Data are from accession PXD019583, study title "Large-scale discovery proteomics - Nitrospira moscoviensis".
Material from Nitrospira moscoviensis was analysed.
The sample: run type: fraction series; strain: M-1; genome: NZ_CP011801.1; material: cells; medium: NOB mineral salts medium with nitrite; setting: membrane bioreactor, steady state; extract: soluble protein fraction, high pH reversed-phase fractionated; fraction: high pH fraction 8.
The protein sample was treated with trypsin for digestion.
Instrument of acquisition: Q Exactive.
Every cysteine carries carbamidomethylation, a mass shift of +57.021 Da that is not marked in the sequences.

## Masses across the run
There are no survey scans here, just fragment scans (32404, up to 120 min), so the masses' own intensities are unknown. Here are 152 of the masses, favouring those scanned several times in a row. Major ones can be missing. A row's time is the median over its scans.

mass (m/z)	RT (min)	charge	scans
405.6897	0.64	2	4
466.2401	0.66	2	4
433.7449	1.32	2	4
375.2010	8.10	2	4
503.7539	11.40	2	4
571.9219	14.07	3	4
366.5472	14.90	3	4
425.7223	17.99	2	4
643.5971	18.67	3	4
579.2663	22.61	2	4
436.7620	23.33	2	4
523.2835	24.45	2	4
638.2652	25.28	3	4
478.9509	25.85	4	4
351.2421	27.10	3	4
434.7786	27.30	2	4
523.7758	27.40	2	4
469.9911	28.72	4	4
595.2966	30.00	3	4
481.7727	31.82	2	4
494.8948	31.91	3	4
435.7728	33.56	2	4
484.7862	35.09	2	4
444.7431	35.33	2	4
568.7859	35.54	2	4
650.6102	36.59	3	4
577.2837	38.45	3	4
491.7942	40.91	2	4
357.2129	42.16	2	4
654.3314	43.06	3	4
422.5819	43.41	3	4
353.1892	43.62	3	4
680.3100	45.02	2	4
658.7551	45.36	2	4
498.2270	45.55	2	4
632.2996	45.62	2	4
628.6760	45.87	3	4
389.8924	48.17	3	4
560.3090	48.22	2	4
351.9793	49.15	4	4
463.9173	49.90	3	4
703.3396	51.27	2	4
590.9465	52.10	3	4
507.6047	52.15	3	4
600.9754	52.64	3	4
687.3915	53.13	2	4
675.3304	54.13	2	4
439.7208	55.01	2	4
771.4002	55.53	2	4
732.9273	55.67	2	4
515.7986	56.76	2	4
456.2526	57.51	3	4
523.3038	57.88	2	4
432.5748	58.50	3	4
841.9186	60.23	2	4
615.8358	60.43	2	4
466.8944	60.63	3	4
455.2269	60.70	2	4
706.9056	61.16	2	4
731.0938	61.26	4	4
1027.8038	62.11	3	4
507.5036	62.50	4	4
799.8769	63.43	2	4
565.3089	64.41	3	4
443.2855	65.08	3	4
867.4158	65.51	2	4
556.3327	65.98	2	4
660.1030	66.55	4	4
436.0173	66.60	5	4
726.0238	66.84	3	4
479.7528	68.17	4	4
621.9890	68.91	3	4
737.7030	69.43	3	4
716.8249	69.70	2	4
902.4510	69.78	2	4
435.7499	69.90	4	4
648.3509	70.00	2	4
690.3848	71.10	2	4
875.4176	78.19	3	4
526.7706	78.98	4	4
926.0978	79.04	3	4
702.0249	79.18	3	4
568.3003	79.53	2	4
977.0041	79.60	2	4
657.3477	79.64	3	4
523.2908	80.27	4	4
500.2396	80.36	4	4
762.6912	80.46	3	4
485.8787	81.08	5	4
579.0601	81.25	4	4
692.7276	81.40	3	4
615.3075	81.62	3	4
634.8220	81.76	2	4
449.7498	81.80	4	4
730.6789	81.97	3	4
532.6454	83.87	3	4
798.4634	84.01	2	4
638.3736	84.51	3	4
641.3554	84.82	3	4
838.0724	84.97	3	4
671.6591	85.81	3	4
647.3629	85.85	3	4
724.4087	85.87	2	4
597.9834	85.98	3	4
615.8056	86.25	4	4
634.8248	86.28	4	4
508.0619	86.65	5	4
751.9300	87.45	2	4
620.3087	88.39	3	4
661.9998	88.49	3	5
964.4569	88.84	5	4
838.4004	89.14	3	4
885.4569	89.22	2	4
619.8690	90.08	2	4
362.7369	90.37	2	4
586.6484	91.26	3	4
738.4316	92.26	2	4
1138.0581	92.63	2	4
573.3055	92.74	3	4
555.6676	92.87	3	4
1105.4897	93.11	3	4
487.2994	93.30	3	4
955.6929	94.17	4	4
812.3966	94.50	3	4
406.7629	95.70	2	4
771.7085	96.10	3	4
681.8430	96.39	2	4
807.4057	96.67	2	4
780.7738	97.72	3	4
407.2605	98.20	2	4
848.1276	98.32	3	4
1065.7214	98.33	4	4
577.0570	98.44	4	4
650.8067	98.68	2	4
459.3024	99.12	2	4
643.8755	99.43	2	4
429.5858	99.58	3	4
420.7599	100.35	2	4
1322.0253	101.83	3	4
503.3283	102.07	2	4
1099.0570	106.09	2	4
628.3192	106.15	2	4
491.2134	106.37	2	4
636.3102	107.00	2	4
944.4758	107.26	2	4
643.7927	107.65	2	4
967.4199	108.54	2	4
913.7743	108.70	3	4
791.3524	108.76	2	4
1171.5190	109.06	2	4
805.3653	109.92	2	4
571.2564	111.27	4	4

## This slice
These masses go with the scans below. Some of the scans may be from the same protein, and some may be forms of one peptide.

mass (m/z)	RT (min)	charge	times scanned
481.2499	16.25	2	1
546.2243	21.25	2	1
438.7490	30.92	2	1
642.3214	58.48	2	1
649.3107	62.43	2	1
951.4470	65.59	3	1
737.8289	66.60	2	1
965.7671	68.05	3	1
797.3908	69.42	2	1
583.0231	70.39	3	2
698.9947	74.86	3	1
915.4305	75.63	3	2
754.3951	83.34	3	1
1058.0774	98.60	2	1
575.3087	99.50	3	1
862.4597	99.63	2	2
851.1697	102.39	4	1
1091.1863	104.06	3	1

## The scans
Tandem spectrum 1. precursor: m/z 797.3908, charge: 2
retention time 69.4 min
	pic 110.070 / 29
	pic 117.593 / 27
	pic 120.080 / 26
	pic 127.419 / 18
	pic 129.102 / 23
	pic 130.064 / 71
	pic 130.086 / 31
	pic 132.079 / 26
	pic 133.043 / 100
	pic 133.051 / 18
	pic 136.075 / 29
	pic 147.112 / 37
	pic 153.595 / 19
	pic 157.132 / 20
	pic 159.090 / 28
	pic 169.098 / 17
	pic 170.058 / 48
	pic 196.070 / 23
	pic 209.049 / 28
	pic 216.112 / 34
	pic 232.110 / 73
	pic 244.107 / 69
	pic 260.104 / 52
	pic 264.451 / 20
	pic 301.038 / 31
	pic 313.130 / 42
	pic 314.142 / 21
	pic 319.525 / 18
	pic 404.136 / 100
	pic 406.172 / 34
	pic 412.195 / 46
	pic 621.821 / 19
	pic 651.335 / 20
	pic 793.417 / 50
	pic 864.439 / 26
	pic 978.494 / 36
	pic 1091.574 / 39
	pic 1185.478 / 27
Best match: GWCVLNAAANQYVK
P(correct): 99%
Source protein: Iron(III) dicitrate transport protein FecA (fecA, A0A0K2G9R9)
Annotated peaks: {"y1": 147.112, "y5": 651.335, "y7": 793.417, "y9": 978.494, "y10": 1091.574, "b2": 244.107, "b3": 404.136, "y1-18": 129.102, "y1-17": 130.086, "a2": 216.112, "int. ANQ": 314.142, "int. NQY": 406.172, "immonium C(cam)": 133.043, "immonium Y": 136.075, "immonium W": 159.090}

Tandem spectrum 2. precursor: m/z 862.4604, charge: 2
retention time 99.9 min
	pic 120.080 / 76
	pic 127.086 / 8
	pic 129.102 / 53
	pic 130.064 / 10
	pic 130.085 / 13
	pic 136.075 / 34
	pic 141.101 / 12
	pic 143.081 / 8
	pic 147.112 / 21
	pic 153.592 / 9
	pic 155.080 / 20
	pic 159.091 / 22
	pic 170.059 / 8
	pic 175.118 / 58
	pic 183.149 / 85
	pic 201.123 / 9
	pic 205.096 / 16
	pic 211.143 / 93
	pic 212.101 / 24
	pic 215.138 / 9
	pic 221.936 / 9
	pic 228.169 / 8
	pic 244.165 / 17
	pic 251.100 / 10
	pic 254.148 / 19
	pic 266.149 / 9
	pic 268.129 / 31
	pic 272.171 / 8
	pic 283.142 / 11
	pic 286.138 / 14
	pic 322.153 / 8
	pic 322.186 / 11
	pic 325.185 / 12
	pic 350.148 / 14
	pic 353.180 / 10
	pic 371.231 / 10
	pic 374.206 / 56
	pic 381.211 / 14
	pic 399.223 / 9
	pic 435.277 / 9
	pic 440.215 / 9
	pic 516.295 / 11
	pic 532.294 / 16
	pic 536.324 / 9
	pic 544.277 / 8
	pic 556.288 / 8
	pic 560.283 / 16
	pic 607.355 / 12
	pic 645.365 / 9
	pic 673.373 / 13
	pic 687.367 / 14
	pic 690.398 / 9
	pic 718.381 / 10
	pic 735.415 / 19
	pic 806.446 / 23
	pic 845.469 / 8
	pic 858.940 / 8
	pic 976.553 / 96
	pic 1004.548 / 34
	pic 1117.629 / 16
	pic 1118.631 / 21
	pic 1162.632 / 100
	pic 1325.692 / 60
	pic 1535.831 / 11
Best match: STPLYWLGAQATLFR
P(correct): 99%
Source protein: Iron(III) dicitrate transport protein FecA (fecA, A0A0K2G9R9)
Annotated peaks: {"y1": 175.118, "y2": 322.186, "y5": 607.355, "y6": 735.415, "y7": 806.446, "y9": 976.553, "y10": 1162.632, "y11": 1325.692, "y13": 1535.831, "b3": 286.138, "b4": 399.223, "y6-17": 718.381, "b3-18": 268.129, "b4-18": 381.211, "b5-18": 544.277, "int. PL-28": 183.149, "int. PL": 211.143, "int. TL": 215.138, "int. YW-28": 322.153, "int. YW": 350.148, "int. PLY": 374.206, "int. PLYW": 560.283, "int. PLYWL": 673.373, "immonium F": 120.080, "immonium Y": 136.075, "immonium W": 159.091}

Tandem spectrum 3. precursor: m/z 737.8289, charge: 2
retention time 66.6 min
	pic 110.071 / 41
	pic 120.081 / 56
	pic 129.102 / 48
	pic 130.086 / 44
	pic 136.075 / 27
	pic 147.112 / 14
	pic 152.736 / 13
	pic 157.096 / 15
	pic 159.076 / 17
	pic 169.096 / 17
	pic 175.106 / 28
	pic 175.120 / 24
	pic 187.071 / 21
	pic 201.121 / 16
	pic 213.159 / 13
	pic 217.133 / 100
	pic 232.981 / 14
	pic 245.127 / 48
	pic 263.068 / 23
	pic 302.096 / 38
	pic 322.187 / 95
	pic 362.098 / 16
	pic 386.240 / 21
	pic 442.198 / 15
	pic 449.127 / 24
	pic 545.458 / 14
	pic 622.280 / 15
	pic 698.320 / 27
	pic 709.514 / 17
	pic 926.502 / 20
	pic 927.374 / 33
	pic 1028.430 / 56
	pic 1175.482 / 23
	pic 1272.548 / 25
Best match: TTPFTNDNFDFR
P(correct): 90%
Source protein: Iron(III) dicitrate transport protein FecA (fecA, A0A0K2G9R9)
Annotated peaks: {"y1": 175.120, "y2": 322.187, "y5": 698.320, "y7": 927.374, "y8": 1028.430, "y9": 1175.482, "y10": 1272.548, "a2": 175.106, "immonium F": 120.081}

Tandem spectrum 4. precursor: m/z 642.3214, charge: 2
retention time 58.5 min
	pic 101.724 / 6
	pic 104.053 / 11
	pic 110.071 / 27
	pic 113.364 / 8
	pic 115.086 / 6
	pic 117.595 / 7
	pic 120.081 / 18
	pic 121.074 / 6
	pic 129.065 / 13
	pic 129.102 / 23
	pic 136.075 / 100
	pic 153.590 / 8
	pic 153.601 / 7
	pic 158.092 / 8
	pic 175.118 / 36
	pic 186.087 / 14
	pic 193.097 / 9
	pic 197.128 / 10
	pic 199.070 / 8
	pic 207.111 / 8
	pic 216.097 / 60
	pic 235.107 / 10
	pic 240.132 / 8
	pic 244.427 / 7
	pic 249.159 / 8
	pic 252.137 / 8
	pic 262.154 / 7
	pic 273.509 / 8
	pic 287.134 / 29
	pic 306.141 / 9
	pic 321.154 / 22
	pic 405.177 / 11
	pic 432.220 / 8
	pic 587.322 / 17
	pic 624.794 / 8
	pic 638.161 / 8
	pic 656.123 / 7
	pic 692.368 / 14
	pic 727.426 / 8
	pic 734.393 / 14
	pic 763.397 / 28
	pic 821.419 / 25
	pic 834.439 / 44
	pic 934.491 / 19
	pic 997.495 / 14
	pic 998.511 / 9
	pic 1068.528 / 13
Best match: TNAYAAFLQER
P(correct): 99%
Source protein: Iron(III) dicitrate transport protein FecA (fecA, A0A0K2G9R9)
Annotated peaks: {"y1": 175.118, "y3": 432.220, "y5": 692.368, "y6": 763.397, "y7": 834.439, "y8": 997.495, "y9": 1068.528, "b2": 216.097, "b3": 287.134, "y1-17": 158.092, "b2-17": 199.070, "int. NA": 186.087, "int. AY-28": 207.111, "int. AY": 235.107, "int. AYA": 306.141, "immonium F": 120.081, "immonium Y": 136.075}

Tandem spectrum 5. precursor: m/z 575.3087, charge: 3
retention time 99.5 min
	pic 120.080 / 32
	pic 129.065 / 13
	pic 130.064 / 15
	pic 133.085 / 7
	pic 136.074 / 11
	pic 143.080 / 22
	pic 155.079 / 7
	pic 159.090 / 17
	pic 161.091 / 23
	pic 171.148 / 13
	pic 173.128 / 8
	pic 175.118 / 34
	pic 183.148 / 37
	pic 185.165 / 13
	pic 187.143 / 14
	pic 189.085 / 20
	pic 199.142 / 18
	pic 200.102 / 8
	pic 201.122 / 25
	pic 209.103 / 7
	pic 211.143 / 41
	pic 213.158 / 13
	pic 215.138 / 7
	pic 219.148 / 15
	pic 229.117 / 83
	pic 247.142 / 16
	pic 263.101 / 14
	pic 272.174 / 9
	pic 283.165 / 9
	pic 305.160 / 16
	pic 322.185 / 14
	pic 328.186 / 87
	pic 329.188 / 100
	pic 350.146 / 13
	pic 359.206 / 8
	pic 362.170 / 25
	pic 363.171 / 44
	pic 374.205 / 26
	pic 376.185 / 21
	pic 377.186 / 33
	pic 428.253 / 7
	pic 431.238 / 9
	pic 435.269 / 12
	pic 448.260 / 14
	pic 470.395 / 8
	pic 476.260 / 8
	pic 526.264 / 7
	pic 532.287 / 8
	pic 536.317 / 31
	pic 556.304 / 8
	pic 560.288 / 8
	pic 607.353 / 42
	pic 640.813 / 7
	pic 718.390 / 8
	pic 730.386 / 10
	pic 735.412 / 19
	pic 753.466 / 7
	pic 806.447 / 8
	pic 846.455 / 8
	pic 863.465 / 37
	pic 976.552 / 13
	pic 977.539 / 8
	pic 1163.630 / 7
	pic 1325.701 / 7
Same neutral mass as scan 2, in a different charge state and at about the same time. Shared peaks include scan 2's y1, y2, y5, y6, y7, y9 and y11.
Best match: STPLYWLGAQATLFR
P(correct): 99%
Source protein: Iron(III) dicitrate transport protein FecA (fecA, A0A0K2G9R9)
Annotated peaks: {"y1": 175.118, "y2": 322.185, "y3": 435.269, "y4": 536.317, "y5": 607.353, "y6": 735.412, "y7": 806.447, "y8": 863.465, "y9": 976.552, "y11": 1325.701, "b2": 189.085, "y2-17": 305.160, "y6-17": 718.390, "y6-18^2": 359.206, "a2": 161.091, "int. PLY": 374.205, "int. PLYW": 560.288, "int. PLYWLG": 730.386, "immonium F": 120.080, "immonium Y": 136.074, "immonium W": 159.090}

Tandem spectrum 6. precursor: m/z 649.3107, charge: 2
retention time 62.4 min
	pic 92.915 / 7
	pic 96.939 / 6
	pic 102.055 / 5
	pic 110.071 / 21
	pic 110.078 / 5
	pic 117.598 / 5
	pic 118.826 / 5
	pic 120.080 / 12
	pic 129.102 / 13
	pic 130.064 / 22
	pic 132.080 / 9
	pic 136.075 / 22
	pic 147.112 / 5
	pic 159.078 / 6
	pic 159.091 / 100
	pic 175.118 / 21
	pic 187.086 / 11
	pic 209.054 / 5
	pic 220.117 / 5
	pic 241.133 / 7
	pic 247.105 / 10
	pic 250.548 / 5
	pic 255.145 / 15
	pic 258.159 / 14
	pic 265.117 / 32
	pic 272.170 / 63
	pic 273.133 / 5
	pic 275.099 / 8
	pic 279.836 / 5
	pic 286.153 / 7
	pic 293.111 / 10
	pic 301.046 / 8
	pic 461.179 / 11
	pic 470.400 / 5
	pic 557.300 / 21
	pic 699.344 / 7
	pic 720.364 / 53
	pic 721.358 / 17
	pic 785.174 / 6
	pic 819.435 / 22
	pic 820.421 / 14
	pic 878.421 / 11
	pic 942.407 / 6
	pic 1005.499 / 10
Best match: EYWVYGVEPR
P(correct): 99%
Source protein: Iron(III) dicitrate transport protein FecA (fecA, A0A0K2G9R9)
Annotated peaks: {"y1": 175.118, "y2": 272.170, "y5": 557.300, "y6": 720.364, "y7": 819.435, "y8": 1005.499, "b2": 293.111, "y2-17": 255.145, "b2-18": 275.099, "b3-18": 461.179, "a1": 102.055, "a2": 265.117, "int. WV-28": 258.159, "int. WV": 286.153, "immonium Y": 136.075, "immonium W": 159.091}

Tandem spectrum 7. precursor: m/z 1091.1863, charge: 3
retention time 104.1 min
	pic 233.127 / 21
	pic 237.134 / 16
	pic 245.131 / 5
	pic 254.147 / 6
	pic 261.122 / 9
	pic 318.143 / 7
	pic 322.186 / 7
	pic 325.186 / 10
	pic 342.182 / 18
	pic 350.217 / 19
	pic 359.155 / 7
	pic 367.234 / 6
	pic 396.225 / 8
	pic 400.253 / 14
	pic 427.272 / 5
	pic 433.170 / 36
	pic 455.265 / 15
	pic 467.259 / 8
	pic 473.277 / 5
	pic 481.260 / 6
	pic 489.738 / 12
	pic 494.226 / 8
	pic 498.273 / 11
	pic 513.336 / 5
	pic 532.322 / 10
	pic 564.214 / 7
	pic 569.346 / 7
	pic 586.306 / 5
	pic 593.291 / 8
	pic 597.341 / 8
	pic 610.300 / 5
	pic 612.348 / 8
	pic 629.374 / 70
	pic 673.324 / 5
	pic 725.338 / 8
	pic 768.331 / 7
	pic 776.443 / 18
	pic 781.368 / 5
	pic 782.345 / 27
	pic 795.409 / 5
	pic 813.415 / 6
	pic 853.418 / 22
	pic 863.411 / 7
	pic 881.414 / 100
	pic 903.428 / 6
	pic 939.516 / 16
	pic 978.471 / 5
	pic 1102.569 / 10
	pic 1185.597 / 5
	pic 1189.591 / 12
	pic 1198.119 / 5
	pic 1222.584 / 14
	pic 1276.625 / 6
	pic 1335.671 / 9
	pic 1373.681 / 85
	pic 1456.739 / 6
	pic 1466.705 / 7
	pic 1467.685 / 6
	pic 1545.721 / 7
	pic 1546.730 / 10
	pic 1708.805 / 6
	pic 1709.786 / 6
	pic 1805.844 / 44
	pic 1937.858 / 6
Best match: VHIMEDGVPIMLMPYGDPSSYYFPPIFR
P(correct): 99%
Source protein: Iron(III) dicitrate transport protein FecA (fecA, A0A0K2G9R9)
Annotated peaks: {"y2": 322.186, "y4": 532.322, "y5": 629.374, "y6": 776.443, "y7": 939.516, "y8": 1102.569, "y9": 1189.591, "y10": 1276.625, "y11": 1373.681, "y13": 1545.721, "y14": 1708.805, "y15": 1805.844, "y15^2": 903.428, "b2": 237.134, "b3": 350.217, "b4": 481.260, "b5": 610.300, "b7": 782.345, "b8": 881.414, "b9": 978.471, "b9^2": 489.738, "b11": 1222.584, "b12": 1335.671, "b13": 1466.705, "y5-17": 612.348, "y9-18^2": 586.306, "b8-18": 863.411, "a8": 853.418, "int. PY-28": 233.127, "int. IM": 245.131, "int. GVP": 254.147, "int. PY": 261.122, "int. PYG": 318.143, "int. PIM": 342.182, "int. GVPI": 367.234, "int. PYGD": 433.170, "int. PIML": 455.265, "y13+i": 1546.730}

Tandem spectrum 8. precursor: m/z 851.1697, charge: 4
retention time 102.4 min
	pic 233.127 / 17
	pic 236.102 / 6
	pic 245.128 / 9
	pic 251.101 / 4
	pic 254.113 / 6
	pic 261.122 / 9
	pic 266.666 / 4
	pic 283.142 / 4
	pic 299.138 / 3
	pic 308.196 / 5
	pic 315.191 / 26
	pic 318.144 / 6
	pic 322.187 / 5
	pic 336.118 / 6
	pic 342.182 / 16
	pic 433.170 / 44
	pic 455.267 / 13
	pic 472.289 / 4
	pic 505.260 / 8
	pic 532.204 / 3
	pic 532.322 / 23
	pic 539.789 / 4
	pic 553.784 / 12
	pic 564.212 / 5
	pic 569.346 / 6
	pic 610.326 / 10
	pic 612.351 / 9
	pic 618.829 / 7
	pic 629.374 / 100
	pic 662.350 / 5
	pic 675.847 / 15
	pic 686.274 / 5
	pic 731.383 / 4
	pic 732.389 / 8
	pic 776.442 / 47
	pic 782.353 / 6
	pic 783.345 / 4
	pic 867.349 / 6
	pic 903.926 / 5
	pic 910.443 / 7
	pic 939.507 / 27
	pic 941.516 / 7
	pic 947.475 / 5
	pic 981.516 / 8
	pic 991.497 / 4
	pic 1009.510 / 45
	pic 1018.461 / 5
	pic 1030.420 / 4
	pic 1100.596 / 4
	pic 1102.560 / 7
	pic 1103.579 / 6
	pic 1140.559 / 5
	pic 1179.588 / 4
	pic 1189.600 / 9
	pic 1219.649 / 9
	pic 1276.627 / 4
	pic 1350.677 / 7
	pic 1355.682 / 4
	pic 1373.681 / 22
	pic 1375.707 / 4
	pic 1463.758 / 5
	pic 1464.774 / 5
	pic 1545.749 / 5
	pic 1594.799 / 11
Best match: KVHIMEDGVPIMLMPYGDPSSYYFPPIFR via the M+2 peak
P(correct): 99%
Source protein: Iron(III) dicitrate transport protein FecA (fecA, A0A0K2G9R9)
Annotated peaks: {"y2": 322.187, "y4": 532.322, "y4^2": 266.666, "y5": 629.374, "y5^2": 315.191, "y6": 776.442, "y7": 939.507, "y8": 1102.560, "y9": 1189.600, "y10": 1276.627, "y11": 1373.681, "y13": 1545.749, "b8": 910.443, "b9": 1009.510, "b9^2": 505.260, "b10^2": 553.784, "b11": 1219.649, "b11^2": 610.326, "b12": 1350.677, "b12^2": 675.847, "b13": 1463.758, "b13^2": 732.389, "b14": 1594.799, "y5-17": 612.351, "y11-18": 1355.682, "b9-18": 991.497, "b17-18^2": 947.475, "a9": 981.516, "int. PY-28": 233.127, "int. FP": 245.128, "int. SY": 251.101, "int. PY": 261.122, "int. PPI": 308.196, "int. PYG": 318.144, "int. YGD": 336.118, "int. PIM": 342.182, "int. PYGD": 433.170, "int. PIML": 455.267, "b13+i": 1464.774}

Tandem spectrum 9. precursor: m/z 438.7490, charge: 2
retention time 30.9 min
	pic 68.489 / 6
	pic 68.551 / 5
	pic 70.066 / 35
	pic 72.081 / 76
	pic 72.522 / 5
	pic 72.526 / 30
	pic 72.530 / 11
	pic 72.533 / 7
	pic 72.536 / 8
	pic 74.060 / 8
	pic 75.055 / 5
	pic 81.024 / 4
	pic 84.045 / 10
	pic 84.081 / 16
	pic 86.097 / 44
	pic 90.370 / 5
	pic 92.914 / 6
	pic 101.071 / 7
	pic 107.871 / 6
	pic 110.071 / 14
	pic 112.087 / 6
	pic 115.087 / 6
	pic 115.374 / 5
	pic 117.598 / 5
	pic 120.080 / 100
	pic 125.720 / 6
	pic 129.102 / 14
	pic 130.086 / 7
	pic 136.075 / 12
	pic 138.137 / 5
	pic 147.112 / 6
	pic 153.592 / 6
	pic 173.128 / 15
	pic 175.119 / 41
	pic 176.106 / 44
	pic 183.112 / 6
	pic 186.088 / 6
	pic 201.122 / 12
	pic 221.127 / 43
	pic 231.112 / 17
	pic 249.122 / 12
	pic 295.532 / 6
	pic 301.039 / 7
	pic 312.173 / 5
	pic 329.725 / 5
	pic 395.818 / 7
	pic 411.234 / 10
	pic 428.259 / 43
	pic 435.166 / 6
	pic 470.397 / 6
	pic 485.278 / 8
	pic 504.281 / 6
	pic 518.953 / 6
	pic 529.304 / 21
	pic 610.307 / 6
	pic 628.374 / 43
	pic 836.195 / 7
Best match: FTVTPGVR
P(correct): 99%
Source protein: Iron(III) dicitrate transport protein FecA (fecA, A0A0K2G9R9)
Annotated peaks: {"y1": 175.119, "y4": 428.259, "y5": 529.304, "y6": 628.374, "b2": 249.122, "y4-17": 411.234, "b2-18": 231.112, "a2": 221.127, "int. TV-28": 173.128, "int. TV-18": 183.112, "int. TV": 201.122, "immonium P": 70.066, "immonium V": 72.081, "immonium T": 74.060, "immonium R-17": 112.087, "immonium F": 120.080}

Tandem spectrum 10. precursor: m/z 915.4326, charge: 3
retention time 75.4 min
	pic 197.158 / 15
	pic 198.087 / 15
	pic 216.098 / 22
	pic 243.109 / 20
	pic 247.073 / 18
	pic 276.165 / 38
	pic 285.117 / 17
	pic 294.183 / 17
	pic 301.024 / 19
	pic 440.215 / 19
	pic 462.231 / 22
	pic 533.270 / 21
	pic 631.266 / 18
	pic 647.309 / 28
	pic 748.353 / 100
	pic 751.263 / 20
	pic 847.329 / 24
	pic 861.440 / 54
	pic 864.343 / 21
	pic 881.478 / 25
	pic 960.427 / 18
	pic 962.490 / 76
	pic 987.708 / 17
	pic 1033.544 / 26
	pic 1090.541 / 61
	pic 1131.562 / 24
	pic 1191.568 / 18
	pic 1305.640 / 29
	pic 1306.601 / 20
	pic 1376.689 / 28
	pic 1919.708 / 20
Best match: M[+15.9949]DFDNQIISQSAAGGTGATLTNAGETR via the M+2 peak
P(correct): 85%
Source protein: Iron(III) dicitrate transport protein FecA (fecA, A0A0K2G9R9)
Annotated peaks: {"y2": 276.165, "y4": 462.231, "y5": 533.270, "y6": 647.309, "y7": 748.353, "y8": 861.440, "y9": 962.490, "y10": 1033.544, "y11": 1090.541, "y14": 1305.640, "y15": 1376.689, "int. SQ-18": 198.087, "int. SQ": 216.098, "int. NQ": 243.109}

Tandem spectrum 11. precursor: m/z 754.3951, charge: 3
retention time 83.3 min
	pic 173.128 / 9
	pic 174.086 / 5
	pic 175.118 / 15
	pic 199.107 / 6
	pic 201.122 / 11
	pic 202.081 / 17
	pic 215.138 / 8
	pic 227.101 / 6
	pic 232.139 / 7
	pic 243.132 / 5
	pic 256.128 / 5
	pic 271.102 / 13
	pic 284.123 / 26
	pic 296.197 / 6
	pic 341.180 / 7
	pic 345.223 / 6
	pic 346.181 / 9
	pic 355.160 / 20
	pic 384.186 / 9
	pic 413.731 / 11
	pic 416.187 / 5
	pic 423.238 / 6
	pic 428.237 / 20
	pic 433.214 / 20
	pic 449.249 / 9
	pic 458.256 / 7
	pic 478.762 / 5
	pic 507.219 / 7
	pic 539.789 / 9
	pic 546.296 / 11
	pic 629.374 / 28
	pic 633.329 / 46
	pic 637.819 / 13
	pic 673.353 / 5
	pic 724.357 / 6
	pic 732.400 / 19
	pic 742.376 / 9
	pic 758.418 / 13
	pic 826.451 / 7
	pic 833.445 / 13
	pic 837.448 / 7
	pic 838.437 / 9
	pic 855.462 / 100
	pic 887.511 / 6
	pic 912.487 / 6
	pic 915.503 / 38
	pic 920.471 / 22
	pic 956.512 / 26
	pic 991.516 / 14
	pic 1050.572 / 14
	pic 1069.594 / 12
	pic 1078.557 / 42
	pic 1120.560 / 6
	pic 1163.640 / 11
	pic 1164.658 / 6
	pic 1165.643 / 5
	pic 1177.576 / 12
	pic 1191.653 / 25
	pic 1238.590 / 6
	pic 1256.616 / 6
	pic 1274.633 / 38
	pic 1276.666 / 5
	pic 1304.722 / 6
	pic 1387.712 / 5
Best match: NSSLSAISLLPGEASTVSISGNR via the M+1 peak
P(correct): 99%
Source protein: Iron(III) dicitrate transport protein FecA (fecA, A0A0K2G9R9)
Annotated peaks: {"y1": 175.118, "y3": 346.181, "y4": 433.214, "y5": 546.296, "y6": 633.329, "y7": 732.400, "y8": 833.445, "y9": 920.471, "y10": 991.516, "y11": 1120.560, "y12": 1177.576, "y13": 1274.633, "y13^2": 637.819, "y14": 1387.712, "b2": 202.081, "b7": 673.353, "y4-17": 416.187, "y13-18": 1256.616, "b3-18": 271.102, "b4-18": 384.186, "b8-18": 742.376, "b9-18": 855.462, "a2": 174.086, "int. SL-28": 173.128, "int. SL": 201.122, "int. PGE": 284.123, "int. PGEA": 355.160}

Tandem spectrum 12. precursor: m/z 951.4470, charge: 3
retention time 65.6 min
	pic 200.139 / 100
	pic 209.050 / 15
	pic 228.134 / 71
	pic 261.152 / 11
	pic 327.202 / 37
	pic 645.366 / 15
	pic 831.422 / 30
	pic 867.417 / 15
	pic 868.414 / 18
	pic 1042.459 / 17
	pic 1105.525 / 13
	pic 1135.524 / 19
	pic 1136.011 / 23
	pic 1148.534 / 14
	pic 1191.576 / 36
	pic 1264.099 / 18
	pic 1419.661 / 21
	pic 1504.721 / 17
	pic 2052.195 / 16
Best match: NLVSGIGQSCFGGANAQSCLGEDNLRK
P(correct): 90%
Source protein: Iron(III) dicitrate transport protein FecA (fecA, A0A0K2G9R9)
Annotated peaks: {"y5": 645.366, "y7": 831.422, "y10": 1191.576, "y13": 1504.721, "y19^2": 1042.459, "b2": 228.134, "b3": 327.202, "a2": 200.139}

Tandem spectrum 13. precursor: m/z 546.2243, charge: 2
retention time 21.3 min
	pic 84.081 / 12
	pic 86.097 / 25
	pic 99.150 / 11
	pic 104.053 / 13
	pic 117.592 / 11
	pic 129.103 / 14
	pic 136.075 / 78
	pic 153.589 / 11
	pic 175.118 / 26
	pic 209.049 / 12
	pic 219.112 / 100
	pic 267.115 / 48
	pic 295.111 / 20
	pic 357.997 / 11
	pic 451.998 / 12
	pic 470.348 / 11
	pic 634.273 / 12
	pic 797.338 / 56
Best match: YMYEESNR
P(correct): 90%
Source protein: Iron(III) dicitrate transport protein FecA (fecA, A0A0K2G9R9)
Annotated peaks: {"y1": 175.118, "y5": 634.273, "y6": 797.338, "b2": 295.111, "a2": 267.115, "immonium M": 104.053, "immonium Y": 136.075}

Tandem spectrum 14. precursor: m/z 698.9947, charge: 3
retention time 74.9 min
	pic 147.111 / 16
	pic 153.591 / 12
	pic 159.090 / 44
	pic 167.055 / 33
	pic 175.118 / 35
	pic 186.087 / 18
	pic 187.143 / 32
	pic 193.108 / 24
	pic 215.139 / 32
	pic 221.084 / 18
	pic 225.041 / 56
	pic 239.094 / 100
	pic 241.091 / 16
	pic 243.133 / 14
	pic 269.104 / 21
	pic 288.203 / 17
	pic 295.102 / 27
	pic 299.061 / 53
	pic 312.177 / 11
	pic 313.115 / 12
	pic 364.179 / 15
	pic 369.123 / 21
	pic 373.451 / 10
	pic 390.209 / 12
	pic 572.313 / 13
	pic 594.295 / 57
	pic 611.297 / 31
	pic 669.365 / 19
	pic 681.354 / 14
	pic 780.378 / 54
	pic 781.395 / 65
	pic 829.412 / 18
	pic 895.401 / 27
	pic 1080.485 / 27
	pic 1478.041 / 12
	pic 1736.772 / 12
Best match: HMLTAGIGYANADWGFNTR
P(correct): 99%
Source protein: Iron(III) dicitrate transport protein FecA (fecA, A0A0K2G9R9)
Annotated peaks: {"y1": 175.118, "y3": 390.209, "y5": 594.295, "y6": 780.378, "y7": 895.401, "y9": 1080.485, "b2": 269.104, "b6": 611.297, "b8": 781.395, "b3-18": 364.179, "immonium W": 159.090}

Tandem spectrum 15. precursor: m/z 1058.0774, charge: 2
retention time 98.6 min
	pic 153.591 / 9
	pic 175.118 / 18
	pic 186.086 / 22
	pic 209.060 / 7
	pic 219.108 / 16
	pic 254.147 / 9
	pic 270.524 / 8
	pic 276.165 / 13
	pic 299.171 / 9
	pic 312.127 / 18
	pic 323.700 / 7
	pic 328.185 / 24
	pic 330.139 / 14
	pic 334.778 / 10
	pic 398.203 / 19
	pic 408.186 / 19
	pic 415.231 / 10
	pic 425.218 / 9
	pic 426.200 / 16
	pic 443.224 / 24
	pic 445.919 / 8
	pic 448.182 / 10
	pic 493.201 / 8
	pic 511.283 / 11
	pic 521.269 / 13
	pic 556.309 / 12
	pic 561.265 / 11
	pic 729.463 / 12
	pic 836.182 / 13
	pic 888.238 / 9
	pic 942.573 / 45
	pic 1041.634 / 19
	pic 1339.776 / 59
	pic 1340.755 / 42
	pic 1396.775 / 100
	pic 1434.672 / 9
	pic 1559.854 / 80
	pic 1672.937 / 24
Best match: GSGQLLYGPSNVGGVLNLITR
P(correct): 99%
Source protein: Iron(III) dicitrate transport protein FecA (fecA, A0A0K2G9R9)
Annotated peaks: {"y1": 175.118, "y2": 276.165, "y6": 729.463, "y9": 942.573, "y10": 1041.634, "y13": 1339.776, "y14": 1396.775, "y15": 1559.854, "y16": 1672.937, "b4": 330.139, "b5": 443.224, "b6": 556.309, "b4-18": 312.127, "b5-18": 425.218, "b5-17": 426.200, "a5": 415.231, "int. GQ": 186.086, "int. GQL": 299.171, "int. PSNV": 398.203}

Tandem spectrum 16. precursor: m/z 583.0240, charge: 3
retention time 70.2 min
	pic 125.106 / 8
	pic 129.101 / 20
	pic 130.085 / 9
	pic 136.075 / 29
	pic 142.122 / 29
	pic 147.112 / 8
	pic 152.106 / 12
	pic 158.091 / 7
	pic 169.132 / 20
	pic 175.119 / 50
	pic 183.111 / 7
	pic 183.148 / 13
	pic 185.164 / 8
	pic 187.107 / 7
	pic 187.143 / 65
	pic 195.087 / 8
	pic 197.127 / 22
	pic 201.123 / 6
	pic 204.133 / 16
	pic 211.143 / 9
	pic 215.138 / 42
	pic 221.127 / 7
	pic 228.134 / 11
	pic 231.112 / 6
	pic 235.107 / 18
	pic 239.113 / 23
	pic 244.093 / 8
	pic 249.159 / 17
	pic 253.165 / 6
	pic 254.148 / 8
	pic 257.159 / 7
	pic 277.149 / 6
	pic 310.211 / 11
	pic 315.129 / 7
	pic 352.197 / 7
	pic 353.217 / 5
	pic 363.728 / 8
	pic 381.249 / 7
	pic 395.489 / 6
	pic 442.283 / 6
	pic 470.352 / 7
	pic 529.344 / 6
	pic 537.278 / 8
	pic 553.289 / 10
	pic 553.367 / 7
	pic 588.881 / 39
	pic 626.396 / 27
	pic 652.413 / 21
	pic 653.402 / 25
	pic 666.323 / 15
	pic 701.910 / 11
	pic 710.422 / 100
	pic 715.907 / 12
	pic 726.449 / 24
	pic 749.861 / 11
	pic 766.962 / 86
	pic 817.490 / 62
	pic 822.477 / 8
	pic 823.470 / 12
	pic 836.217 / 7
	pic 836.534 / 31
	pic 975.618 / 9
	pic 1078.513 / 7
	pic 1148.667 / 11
Best match: LTINEALRPIPGVVVR
P(correct): 99%
Source protein: Iron(III) dicitrate transport protein FecA (fecA, A0A0K2G9R9)
Annotated peaks: {"y1": 175.119, "y5": 529.344, "y6": 626.396, "y8": 836.534, "y10^2": 553.367, "y11^2": 588.881, "y12^2": 653.402, "y13^2": 710.422, "y14^2": 766.962, "y15^2": 817.490, "b2": 215.138, "y1-17": 158.091, "y2-17": 257.159, "y13-17^2": 701.910, "b2-18": 197.127, "b3-18": 310.211, "a2": 187.143, "int. PI-28": 183.148, "int. PI": 211.143, "int. IN": 228.134, "int. NE": 244.093, "int. PGV": 254.148, "int. NEA": 315.129, "int. PGVV": 353.217}

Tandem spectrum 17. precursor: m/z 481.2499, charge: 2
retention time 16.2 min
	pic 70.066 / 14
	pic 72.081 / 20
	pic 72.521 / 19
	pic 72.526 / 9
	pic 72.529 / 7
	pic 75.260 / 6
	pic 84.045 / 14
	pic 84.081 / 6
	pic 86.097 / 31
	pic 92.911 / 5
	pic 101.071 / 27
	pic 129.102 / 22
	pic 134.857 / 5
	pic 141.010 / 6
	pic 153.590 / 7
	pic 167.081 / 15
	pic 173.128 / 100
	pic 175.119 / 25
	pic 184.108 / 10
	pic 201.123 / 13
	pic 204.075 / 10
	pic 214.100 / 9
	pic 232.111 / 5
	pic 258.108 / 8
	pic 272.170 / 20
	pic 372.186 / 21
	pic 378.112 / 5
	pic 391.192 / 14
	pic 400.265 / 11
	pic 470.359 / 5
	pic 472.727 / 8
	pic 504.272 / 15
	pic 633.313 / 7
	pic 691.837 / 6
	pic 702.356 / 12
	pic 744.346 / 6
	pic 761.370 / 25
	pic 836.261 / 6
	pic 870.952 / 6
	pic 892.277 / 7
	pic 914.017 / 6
Best match: TVQELSER
P(correct): 99%
Source protein: Iron(III) dicitrate transport protein FecA (fecA, A0A0K2G9R9)
Annotated peaks: {"y1": 175.119, "y3": 391.192, "y4": 504.272, "y5": 633.313, "y6": 761.370, "b2": 201.123, "y6-17": 744.346, "y6-18^2": 372.186, "a2": 173.128, "precursor-17^2": 472.727, "int. QE": 258.108, "immonium V": 72.081, "immonium E-18": 84.045, "immonium L/I": 86.097, "immonium Q": 101.071}

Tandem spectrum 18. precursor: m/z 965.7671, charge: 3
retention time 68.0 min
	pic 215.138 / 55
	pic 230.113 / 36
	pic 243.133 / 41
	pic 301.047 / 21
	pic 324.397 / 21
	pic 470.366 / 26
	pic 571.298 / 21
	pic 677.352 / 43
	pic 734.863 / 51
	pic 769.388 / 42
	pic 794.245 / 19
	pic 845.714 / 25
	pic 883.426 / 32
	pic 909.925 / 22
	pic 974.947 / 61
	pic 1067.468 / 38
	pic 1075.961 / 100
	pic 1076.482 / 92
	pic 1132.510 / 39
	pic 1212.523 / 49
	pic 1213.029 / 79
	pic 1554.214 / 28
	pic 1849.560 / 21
Best match: LETQCISDMFSDDRNTVNPTPNGQR
P(correct): 90%
Source protein: Iron(III) dicitrate transport protein FecA (fecA, A0A0K2G9R9)
Annotated peaks: {"y5": 571.298, "y7": 769.388, "y8": 883.426, "y12^2": 677.352, "y13^2": 734.863, "y17^2": 974.947, "y19^2": 1075.961, "y20^2": 1132.510, "y21^2": 1212.523, "b2": 243.133, "y19-17^2": 1067.468, "a2": 215.138, "int. TQ": 230.113, "y21^2+i": 1213.029}

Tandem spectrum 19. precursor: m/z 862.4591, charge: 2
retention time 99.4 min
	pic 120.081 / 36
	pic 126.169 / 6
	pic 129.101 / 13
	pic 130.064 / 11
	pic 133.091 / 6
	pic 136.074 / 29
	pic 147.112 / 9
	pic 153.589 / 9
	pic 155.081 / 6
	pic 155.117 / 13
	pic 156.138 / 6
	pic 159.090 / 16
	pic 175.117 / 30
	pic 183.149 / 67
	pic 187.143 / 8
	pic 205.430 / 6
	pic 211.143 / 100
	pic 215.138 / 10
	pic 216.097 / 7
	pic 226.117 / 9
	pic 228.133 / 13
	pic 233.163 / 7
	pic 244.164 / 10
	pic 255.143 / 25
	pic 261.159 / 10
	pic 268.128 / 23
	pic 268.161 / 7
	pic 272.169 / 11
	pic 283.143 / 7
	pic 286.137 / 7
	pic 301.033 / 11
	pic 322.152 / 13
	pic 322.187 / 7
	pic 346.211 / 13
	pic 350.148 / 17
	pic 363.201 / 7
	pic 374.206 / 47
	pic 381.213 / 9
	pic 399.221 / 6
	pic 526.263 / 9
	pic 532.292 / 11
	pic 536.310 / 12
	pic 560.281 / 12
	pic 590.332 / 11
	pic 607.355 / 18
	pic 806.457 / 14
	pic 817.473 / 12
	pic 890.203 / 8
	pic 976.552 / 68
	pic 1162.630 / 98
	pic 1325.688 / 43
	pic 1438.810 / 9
The same neutral mass as scan 5, in a different charge state and at about the same time. Shared peaks include that scan's y1, y2, y4, y5, y7, y9 and y11.
Best match: STPLYWLGAQATLFR
P(correct): 99%
Source protein: Iron(III) dicitrate transport protein FecA (fecA, A0A0K2G9R9)
Annotated peaks: {"y1": 175.117, "y2": 322.187, "y4": 536.310, "y5": 607.355, "y7": 806.457, "y9": 976.552, "y10": 1162.630, "y11": 1325.688, "b3": 286.137, "b4": 399.221, "y5-17": 590.332, "b3-18": 268.128, "b4-18": 381.213, "int. PL-28": 183.149, "int. TL-28": 187.143, "int. PL": 211.143, "int. TL": 215.138, "int. LF-28": 233.163, "int. LF": 261.159, "int. YW-28": 322.152, "int. YW": 350.148, "int. PLY": 374.206, "int. PLYW": 560.281, "immonium F": 120.081, "immonium Y": 136.074, "immonium W": 159.090}

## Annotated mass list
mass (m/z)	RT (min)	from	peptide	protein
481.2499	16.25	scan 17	TVQELSER	fecA
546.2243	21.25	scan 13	YMYEESNR	fecA
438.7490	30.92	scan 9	FTVTPGVR	fecA
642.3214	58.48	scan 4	TNAYAAFLQER	fecA
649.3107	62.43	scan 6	EYWVYGVEPR	fecA
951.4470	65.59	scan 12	NLVSGIGQSCFGGANAQSCLGEDNLRK	fecA
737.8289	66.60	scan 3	TTPFTNDNFDFR	fecA
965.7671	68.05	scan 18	LETQCISDMFSDDRNTVNPTPNGQR	fecA
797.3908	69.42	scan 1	GWCVLNAAANQYVK	fecA
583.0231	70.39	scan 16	LTINEALRPIPGVVVR	fecA
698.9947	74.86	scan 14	HMLTAGIGYANADWGFNTR	fecA
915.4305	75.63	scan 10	M[+15.9949]DFDNQIISQSAAGGTGATLTNAGETR via the M+2 peak	fecA
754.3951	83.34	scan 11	NSSLSAISLLPGEASTVSISGNR via the M+1 peak	fecA
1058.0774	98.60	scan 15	GSGQLLYGPSNVGGVLNLITR	fecA
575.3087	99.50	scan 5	STPLYWLGAQATLFR	fecA
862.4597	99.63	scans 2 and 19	STPLYWLGAQATLFR	fecA
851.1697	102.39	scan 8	KVHIMEDGVPIMLMPYGDPSSYYFPPIFR via the M+2 peak	fecA
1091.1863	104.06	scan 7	VHIMEDGVPIMLMPYGDPSSYYFPPIFR	fecA

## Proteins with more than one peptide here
- Scans 1, 2, 3, 4, 5, 6, 7, 8, 9, 10, 11, 12, 13, 14, 15, 16, 17, 18 and 19: 17 peptides of Iron(III) dicitrate transport protein FecA (fecA, A0A0K2G9R9). These scans cover residues 133-148, 171-199, 208-228, 291-298, 330-341, 415-424, 444-451, 456-493, 499-506, 592-633, 678-700, 707-750 and 755-768 of its 810 residues.